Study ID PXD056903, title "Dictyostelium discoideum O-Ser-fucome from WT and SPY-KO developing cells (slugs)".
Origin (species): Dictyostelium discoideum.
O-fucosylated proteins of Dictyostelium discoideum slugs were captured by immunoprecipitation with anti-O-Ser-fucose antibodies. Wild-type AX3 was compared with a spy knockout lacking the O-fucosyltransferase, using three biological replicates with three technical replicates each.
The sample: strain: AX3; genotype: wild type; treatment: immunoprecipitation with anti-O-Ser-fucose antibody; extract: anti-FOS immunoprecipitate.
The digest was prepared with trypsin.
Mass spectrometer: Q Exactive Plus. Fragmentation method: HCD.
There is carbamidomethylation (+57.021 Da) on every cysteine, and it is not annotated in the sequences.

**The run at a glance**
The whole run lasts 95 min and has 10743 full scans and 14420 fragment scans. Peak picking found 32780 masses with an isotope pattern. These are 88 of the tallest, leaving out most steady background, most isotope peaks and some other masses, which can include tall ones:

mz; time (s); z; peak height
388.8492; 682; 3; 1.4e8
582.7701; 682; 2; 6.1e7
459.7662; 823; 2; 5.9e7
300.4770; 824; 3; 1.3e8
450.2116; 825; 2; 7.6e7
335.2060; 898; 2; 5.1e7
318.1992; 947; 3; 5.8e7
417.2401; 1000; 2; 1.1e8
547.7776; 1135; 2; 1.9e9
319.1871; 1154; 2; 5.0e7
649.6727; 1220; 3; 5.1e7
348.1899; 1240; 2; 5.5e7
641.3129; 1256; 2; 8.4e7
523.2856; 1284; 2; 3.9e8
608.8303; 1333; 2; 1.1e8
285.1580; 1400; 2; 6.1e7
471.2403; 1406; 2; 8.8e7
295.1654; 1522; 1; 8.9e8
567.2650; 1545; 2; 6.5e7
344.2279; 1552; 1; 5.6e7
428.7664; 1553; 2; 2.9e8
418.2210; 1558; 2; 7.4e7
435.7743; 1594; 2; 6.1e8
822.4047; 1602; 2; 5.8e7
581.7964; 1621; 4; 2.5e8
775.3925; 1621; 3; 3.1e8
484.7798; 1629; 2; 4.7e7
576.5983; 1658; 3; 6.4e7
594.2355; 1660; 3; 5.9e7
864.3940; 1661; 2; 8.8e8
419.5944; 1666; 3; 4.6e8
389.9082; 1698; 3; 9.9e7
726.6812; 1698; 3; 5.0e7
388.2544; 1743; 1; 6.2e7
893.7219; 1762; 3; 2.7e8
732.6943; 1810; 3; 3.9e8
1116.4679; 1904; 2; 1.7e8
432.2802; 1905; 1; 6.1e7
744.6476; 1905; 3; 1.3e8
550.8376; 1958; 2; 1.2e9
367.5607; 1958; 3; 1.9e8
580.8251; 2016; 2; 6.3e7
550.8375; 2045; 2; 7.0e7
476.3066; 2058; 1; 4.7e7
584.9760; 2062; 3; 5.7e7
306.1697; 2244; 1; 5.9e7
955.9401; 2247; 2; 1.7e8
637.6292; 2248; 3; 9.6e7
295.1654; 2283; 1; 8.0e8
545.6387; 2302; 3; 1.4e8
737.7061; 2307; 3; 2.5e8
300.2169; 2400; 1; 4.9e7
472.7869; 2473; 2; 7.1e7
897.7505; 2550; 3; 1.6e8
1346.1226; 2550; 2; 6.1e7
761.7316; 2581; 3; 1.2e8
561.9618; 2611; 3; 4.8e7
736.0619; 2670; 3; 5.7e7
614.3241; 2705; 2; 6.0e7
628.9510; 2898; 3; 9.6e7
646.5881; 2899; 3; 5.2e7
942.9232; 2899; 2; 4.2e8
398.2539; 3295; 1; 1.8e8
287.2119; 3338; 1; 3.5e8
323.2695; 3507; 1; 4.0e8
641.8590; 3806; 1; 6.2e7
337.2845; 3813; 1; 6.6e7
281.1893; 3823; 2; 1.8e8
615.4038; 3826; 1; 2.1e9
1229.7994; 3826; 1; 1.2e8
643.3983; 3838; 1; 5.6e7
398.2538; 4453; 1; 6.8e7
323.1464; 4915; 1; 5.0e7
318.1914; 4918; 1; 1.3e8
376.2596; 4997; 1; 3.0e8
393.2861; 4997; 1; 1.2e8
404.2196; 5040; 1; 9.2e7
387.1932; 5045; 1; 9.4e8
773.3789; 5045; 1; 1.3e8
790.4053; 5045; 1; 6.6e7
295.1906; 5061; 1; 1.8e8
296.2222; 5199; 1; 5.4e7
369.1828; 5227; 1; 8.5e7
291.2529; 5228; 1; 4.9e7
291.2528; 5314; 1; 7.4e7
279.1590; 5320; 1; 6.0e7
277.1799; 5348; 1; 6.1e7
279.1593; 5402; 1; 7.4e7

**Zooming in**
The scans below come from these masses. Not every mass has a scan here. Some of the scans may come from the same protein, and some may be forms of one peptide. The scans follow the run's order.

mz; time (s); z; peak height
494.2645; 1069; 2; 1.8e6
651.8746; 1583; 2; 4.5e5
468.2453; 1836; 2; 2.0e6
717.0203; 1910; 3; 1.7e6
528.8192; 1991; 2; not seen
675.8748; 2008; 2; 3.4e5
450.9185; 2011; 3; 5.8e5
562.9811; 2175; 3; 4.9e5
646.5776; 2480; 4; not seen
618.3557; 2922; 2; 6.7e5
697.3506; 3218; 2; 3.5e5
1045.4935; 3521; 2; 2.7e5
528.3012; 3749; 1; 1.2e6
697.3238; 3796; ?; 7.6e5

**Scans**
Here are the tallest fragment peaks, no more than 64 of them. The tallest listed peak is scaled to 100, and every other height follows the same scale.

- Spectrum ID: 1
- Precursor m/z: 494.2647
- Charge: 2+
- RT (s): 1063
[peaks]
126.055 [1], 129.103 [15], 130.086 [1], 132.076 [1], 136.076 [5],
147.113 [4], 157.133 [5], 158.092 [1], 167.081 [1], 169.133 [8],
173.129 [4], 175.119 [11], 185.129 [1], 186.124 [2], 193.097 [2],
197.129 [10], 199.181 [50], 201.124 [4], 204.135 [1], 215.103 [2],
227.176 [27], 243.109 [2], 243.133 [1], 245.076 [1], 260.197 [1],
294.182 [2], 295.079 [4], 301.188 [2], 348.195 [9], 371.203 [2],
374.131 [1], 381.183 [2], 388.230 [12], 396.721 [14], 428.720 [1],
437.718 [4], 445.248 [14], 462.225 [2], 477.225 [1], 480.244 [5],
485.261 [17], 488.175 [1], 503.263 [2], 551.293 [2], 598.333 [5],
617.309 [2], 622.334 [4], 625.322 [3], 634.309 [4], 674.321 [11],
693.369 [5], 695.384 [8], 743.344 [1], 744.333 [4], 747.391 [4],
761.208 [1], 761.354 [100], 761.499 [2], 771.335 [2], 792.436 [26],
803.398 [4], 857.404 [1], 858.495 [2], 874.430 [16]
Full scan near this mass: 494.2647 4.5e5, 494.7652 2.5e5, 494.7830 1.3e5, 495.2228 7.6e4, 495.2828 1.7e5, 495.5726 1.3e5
Interpreted peaks: 175.119: y1 +R | 388.230: y3 +NV | 503.263: y4 +D | 617.309: y5 +N | 674.321: y6 +G | 761.354: y7 +S | 381.183: y7^2 | 874.430: y8 +L | 437.718: y8^2 | 227.176: b2 +IL | 158.092: y1-NH3 | 371.203: y3-NH3 | 743.344: y7-H2O | 744.333: y7-NH3 | 857.404: y8-NH3 | 428.720: y8-H2O^2 | 199.181: a2 | 485.261: precursor-H2O^2 | 173.129: LS-CO internal | 201.124: LS internal | 374.131: SGND internal
Plausible peptides:
  ILSGNDNVR (firm)

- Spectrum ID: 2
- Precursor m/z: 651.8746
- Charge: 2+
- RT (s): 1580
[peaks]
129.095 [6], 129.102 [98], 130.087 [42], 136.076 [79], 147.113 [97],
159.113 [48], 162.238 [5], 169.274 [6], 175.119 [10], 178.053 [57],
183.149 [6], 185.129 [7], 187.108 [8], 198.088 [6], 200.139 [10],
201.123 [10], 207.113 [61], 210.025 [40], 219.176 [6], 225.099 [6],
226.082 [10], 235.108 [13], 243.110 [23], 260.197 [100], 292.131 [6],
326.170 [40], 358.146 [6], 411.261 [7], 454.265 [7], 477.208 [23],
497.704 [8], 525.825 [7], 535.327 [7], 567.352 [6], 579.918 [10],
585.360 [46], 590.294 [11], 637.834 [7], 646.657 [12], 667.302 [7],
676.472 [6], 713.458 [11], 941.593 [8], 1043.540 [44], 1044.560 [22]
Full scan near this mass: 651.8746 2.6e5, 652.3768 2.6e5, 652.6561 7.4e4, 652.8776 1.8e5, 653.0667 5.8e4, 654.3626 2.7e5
Interpreted peaks: 147.113: y1 +K | 260.197: y2 +I | 585.360: y5 +PID | 713.458: y6 +K | 235.108: b2 +AY | 477.208: b4 +QN | 590.294: b5 +I | 129.102: y1-H2O | 130.087: y1-NH3 | 567.352: y5-H2O | 525.825: y9-H2O^2 | 207.113: a2 | 243.110: QN internal | 292.131: YQ internal | 326.170: PID internal | 454.265: KPID internal | 136.076: immonium Y
Plausible peptides:
  AYQNIKPIDIK (firm)

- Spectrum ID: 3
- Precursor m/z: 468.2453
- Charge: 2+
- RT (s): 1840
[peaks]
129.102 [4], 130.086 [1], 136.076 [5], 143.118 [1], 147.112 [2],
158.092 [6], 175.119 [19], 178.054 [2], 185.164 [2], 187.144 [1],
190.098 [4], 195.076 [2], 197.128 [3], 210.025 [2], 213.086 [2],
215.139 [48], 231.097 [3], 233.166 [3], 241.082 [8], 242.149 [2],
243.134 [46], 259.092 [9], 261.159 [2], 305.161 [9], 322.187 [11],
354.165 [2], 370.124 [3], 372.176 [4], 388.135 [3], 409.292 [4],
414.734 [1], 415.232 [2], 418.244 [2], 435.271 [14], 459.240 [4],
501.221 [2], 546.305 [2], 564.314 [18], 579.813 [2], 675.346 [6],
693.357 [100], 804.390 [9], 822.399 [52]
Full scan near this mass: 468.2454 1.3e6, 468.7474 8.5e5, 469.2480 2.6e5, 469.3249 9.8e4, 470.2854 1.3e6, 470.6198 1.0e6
Interpreted peaks: 175.119: y1 +R | 322.187: y2 +F | 435.271: y3 +L | 564.314: y4 +E | 693.357: y5 +E | 822.399: y6 +E | 243.134: b2 +IE | 372.176: b3 +E | 501.221: b4 +E | 158.092: y1-NH3 | 305.161: y2-NH3 | 418.244: y3-NH3 | 546.305: y4-H2O | 675.346: y5-H2O | 804.390: y6-H2O | 354.165: b3-H2O | 215.139: a2 | 459.240: precursor-H2O^2 | 231.097: EE-CO internal | 233.166: LF-CO internal | 241.082: EE-H2O internal | 259.092: EE internal | 261.159: LF internal | 370.124: EEE-H2O internal | 388.135: EEE internal
Plausible peptides:
  IEEELFR (firm)

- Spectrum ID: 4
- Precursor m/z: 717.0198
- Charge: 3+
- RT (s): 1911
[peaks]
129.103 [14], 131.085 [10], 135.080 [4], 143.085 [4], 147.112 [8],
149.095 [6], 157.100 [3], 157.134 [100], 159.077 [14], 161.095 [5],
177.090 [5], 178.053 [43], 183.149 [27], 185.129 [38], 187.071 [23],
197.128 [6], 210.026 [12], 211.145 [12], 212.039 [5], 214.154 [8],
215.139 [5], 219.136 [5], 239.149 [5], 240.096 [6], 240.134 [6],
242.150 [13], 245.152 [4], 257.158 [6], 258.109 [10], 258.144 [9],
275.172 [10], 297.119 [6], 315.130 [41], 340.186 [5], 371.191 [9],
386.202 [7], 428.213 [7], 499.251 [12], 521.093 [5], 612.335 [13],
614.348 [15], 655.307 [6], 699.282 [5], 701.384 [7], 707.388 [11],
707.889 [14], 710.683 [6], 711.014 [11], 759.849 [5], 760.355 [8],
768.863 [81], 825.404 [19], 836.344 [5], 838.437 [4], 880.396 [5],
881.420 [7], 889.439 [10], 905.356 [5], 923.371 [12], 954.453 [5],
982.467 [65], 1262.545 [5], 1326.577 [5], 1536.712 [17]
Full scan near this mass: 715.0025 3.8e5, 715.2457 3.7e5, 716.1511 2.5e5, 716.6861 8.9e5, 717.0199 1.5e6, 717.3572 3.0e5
Interpreted peaks: 147.112: y1 +K | 275.172: y2 +Q | 614.348: y5 +PIE | 701.384: y6 +S | 838.437: y7 +H | 1326.577: y11 | 1536.712: y13 +PI | 768.863: y13^2 | 825.404: y14^2 +I | 889.439: y15^2 +Q | 982.467: y17^2 +GE | 185.129: b2 +AI | 242.150: b3 +G | 371.191: b4 +E | 499.251: b5 +Q | 612.335: b6 +I | 129.103: y1-H2O | 258.144: y2-NH3 | 386.202: y3-H2O | 759.849: y13-H2O^2 | 760.355: y13-NH3^2 | 157.134: a2 | 214.154: a3 | 710.683: precursor-H2O^3 | 711.014: precursor-NH3^3 | 159.077: GE-CO internal | 183.149: IP-CO internal | 187.071: GE internal | 211.145: IP internal | 240.096: EQ-H2O internal | 258.109: EQ internal | 297.119: GEQ-H2O internal | 315.130: GEQ internal | 340.186: PIE internal | 428.213: IGEQ internal | 699.282: PIEDED internal
Plausible peptides:
  AIGEQIPIEDEDHSPIEQK picked at isotope +1 (firm)

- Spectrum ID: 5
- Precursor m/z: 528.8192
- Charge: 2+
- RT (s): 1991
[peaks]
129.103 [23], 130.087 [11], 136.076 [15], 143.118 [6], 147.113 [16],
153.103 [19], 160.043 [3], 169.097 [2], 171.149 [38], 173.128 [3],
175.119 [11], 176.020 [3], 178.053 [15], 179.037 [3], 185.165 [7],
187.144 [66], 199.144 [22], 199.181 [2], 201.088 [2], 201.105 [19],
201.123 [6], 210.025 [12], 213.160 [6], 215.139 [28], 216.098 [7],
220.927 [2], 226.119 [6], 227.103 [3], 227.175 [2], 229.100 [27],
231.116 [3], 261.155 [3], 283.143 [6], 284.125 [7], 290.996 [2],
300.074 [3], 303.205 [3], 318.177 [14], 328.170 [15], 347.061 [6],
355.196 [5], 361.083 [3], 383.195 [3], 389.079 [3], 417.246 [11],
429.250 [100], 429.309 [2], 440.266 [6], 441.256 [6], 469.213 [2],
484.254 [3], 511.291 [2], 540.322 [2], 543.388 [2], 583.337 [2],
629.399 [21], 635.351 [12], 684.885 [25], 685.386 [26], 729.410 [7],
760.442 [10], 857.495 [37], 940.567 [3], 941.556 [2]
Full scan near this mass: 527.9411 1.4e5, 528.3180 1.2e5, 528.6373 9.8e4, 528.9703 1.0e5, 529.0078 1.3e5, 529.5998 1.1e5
Interpreted peaks: 147.113: y1 +K | 261.155: y2 +N | 318.177: y3 +G | 417.246: y4 +V | 629.399: y6 +VL | 760.442: y7 +M | 857.495: y8 +P | 429.250: y8^2 | 199.144: b2 +VV | 129.103: y1-H2O | 130.087: y1-NH3 | 171.149: a2 | 328.170: VPM internal | 441.256: PMVL internal | 540.322: PMVLV internal
Plausible peptides:
  VVPMVLVGNK picked at isotope +1 (firm)

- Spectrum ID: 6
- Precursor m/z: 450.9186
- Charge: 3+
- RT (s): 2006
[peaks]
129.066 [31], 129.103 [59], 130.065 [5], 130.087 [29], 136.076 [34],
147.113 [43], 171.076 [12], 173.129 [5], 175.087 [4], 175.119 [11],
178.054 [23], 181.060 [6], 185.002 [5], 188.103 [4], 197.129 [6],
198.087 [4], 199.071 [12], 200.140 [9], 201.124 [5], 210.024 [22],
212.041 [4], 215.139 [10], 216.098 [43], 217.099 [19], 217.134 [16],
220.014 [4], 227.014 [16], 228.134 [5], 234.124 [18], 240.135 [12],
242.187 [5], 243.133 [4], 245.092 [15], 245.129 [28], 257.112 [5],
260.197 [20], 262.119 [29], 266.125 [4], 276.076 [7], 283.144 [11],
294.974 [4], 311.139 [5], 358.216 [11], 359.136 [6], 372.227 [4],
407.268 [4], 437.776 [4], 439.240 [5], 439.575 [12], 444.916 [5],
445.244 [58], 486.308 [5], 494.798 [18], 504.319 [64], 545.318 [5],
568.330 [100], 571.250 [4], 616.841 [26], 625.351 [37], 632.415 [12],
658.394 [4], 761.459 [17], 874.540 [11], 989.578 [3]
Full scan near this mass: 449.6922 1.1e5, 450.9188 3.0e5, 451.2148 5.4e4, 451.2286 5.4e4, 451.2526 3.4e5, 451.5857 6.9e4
Interpreted peaks: 147.113: y1 +K | 260.197: y2 +L | 407.268: y3 +F | 504.319: y4 +P | 632.415: y5 +K | 761.459: y6 +E | 874.540: y7 +L | 437.776: y7^2 | 494.798: y8^2 +N | 568.330: y9^2 +F | 625.351: y10^2 +N | 216.098: b2 +TN | 129.103: y1-H2O | 130.087: y1-NH3 | 242.187: y2-H2O | 486.308: y4-H2O | 372.227: y6-H2O^2 | 616.841: y10-NH3^2 | 198.087: b2-H2O | 199.071: b2-NH3 | 188.103: a2 | 444.916: precursor-H2O^3 | 445.244: precursor-NH3^3 | 200.140: NL-CO internal | 215.139: LE-CO internal | 217.134: PF-CO internal | 228.134: NL internal | 234.124: NF-CO internal | 243.133: LE internal | 245.129: PF internal | 262.119: NF internal | 358.216: PFL internal
Plausible peptides:
  TNFNLEKPFLK (firm)

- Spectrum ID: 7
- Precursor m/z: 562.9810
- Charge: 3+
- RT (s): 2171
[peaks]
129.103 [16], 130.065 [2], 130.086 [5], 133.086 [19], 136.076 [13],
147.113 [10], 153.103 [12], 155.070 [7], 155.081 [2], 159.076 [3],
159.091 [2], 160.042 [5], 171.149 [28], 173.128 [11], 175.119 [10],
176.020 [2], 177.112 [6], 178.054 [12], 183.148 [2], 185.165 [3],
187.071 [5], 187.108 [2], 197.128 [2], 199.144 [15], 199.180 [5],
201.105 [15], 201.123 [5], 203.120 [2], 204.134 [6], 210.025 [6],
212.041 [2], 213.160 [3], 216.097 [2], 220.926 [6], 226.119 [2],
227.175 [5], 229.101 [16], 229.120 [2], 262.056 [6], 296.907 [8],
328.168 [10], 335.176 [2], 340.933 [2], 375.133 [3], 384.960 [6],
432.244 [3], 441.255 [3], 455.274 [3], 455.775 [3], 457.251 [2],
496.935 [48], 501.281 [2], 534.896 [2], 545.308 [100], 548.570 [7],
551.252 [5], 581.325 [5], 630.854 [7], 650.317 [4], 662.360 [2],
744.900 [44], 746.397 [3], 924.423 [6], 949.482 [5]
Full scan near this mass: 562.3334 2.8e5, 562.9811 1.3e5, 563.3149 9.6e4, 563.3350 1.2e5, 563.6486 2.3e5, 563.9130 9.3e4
Interpreted peaks: 147.113: y1 +K | 204.134: y2 +G | 335.176: y3 +M | 551.252: y5 +ES | 650.317: y6 +V | 949.482: y9 +GNK | 581.325: y11^2 +LV | 630.854: y12^2 +V | 744.900: y14^2 +PM | 496.935: y14^3 | 199.144: b2 +VV | 129.103: y1-H2O | 130.086: y1-NH3 | 187.108: y2-NH3 | 171.149: a2 | 328.168: VPM internal | 441.255: PMVL internal
Plausible peptides:
  VVPMVLVGNKVESMGK (firm)

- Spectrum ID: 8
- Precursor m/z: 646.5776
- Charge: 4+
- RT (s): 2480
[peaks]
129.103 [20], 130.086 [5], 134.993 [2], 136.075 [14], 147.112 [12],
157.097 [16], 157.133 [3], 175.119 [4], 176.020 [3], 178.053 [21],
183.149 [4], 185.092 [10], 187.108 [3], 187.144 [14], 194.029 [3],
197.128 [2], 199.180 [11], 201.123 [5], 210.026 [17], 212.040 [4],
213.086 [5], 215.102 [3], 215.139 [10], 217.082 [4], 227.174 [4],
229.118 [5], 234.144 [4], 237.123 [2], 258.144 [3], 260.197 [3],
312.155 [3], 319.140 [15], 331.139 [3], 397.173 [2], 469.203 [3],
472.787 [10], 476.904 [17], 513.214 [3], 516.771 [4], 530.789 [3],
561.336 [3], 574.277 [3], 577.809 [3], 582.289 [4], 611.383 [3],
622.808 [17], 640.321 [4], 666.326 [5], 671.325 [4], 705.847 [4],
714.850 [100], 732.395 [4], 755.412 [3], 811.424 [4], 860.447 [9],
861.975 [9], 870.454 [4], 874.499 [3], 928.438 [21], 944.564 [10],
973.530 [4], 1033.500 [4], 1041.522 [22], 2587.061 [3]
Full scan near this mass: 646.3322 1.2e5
Interpreted peaks: 147.112: y1 +K | 234.144: y2 +S | 732.395: y6 | 516.771: y8^2 +YH | 574.277: y9^2 +D | 622.808: y10^2 +P | 666.326: y11^2 +S | 714.850: y12^2 +P | 476.904: y12^3 | 227.174: b2 +LL | 928.438: b9 | 1041.522: b10 +L | 129.103: y1-H2O | 130.086: y1-NH3 | 705.847: y12-H2O^2 | 582.289: b6-H2O | 199.180: a2 | 157.097: PS-CO internal | 185.092: PS internal | 187.108: VD-CO internal | 187.144: LT-CO internal | 197.128: LT-H2O internal | 201.123: LS internal | 213.086: PD internal | 215.102: VD internal | 215.139: LT internal | 229.118: DL internal | 258.144: LSG internal | 397.173: PSPD internal | 136.075: immonium Y
Plausible peptides:
  LLSGNDNVDLIPSPDYHFHLTSK picked at isotope +1 (firm)

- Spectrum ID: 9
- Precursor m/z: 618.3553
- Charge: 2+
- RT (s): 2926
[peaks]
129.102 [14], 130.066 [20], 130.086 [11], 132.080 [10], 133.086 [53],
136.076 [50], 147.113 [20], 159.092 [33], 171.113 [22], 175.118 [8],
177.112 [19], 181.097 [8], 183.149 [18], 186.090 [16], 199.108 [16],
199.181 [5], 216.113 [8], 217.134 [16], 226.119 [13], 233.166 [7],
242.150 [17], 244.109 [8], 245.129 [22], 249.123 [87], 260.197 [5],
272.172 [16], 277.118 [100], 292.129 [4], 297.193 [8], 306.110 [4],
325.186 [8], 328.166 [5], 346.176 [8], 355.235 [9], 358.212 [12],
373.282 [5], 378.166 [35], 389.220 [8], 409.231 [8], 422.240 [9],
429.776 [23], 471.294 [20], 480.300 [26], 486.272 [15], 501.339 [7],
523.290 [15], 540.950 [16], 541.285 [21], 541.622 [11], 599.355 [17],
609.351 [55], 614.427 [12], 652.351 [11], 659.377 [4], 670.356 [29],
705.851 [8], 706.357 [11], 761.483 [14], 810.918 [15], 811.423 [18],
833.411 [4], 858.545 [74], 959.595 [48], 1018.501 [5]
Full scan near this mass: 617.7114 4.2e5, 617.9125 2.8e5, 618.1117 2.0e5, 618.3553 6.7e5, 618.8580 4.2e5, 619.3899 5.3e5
Interpreted peaks: 147.113: y1 +K | 260.197: y2 +I | 373.282: y3 +L | 501.339: y4 +Q | 614.427: y5 +I | 858.545: y7 +PF | 429.776: y7^2 | 959.595: y8 +T | 480.300: y8^2 | 277.118: b2 +FE | 378.166: b3 +T | 129.102: y1-H2O | 130.086: y1-NH3 | 471.294: y8-H2O^2 | 249.123: a2 | 609.351: precursor-H2O^2 | 171.113: TP-CO internal | 181.097: TP-H2O internal | 199.108: TP internal | 217.134: PF-CO internal | 242.150: IQ internal | 245.129: PF internal | 328.166: TPF-H2O internal | 346.176: TPF internal | 355.235: IQL internal | 358.212: PFI internal | 389.220: FIQ internal | 486.272: PFIQ internal | 599.355: PFIQL internal
Plausible peptides:
  FETPFIQLIK (firm)

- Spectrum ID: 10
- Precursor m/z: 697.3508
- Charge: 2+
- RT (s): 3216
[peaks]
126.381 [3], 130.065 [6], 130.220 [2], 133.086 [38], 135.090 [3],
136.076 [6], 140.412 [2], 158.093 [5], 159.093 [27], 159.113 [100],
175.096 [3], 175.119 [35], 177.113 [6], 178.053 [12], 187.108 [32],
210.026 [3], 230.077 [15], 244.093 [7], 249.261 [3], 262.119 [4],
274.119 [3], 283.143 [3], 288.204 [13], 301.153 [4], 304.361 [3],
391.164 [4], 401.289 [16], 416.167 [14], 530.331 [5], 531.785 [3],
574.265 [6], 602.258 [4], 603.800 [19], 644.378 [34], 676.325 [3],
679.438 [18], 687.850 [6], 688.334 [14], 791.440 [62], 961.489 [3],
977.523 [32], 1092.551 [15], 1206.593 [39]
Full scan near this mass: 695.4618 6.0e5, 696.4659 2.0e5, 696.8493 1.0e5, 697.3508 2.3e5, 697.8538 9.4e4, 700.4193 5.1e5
Interpreted peaks: 175.119: y1 +R | 288.204: y2 +L | 401.289: y3 +L | 530.331: y4 +E | 644.378: y5 +N | 791.440: y6 +F | 977.523: y7 +W | 1092.551: y8 +D | 1206.593: y9 +N | 603.800: y9^2 | 187.108: b2 +SV | 301.153: b3 +N | 602.258: b5 +DW | 158.093: y1-NH3 | 283.143: b3-H2O | 159.113: a2 | 574.265: a5 | 687.850: precursor-H2O^2 | 688.334: precursor-NH3^2 | 230.077: ND internal | 244.093: NE internal | 262.119: FN internal | 391.164: FNE internal | 159.093: immonium W
Plausible peptides:
  SVNDWFNELLR picked at isotope +1 (firm)

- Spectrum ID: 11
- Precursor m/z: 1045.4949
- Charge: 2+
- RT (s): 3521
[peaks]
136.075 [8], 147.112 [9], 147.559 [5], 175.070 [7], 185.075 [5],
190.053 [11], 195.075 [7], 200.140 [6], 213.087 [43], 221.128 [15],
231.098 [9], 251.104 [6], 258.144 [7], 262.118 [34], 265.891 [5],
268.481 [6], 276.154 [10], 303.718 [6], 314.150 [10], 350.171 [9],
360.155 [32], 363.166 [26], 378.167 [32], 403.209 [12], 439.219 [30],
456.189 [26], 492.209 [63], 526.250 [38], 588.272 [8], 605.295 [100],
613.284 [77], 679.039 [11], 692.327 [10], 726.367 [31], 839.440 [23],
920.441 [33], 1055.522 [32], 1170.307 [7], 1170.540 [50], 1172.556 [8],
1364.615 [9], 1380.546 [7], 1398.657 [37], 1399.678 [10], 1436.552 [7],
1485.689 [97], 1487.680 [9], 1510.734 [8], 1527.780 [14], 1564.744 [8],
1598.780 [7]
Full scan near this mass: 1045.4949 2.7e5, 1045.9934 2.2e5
Interpreted peaks: 147.112: y1 +K | 276.154: y2 +E | 439.219: y3 +Y | 526.250: y4 +S | 613.284: y5 +S | 726.367: y6 +L | 839.440: y7 +L | 1055.522: y9 +SE | 1170.540: y10 +D | 1398.657: y12 +DI | 1485.689: y13 +S | 1598.780: y14 +I | 231.098: b2 +[Acetyl]-ST | 378.167: b3 +F | 492.209: b4 +N | 605.295: b5 +I | 692.327: b6 +S | 920.441: b8 +DI | 1364.615: b12 | 1564.744: b14 +LS | 258.144: y2-H2O | 213.087: b2-H2O | 360.155: b3-H2O | 588.272: b5-NH3 | 350.171: a3 | 175.070: SS internal | 251.104: SY internal | 262.118: FN internal | 363.166: TFN internal | 136.075: immonium Y
Plausible peptides:
  [Acetyl]-STFNISDIDSELLSSYEK (firm)

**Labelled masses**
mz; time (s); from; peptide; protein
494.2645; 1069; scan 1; ILSGNDNVR; ranB
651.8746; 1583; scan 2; AYQNIKPIDIK; ranB
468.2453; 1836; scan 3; IEEELFR; ranB
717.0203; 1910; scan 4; AIGEQIPIEDEDHSPIEQK picked at isotope +1; ranB
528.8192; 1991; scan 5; VVPMVLVGNK picked at isotope +1; ranB
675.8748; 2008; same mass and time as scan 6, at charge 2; TNFNLEKPFLK; ranB
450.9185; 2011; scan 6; TNFNLEKPFLK; ranB
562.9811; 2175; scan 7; VVPMVLVGNKVESMGK; ranB
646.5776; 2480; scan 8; LLSGNDNVDLIPSPDYHFHLTSK picked at isotope +1; ranB
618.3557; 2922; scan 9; FETPFIQLIK; ranB
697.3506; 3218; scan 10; SVNDWFNELLR picked at isotope +1; ranB
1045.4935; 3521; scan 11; [Acetyl]-STFNISDIDSELLSSYEK; ranB
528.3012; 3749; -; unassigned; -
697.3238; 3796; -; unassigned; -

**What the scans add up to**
- Scans 1, 2, 3, 4, 5, 6, 7, 8, 9, 10 and 11: 11 peptides of GTP-binding nuclear protein Ran (ranB, Q554Y4). These scans cover residues 2-49, 200-218, 268-274, 602-612, 617-632, 656-666 and 670-692 of its 754 residues.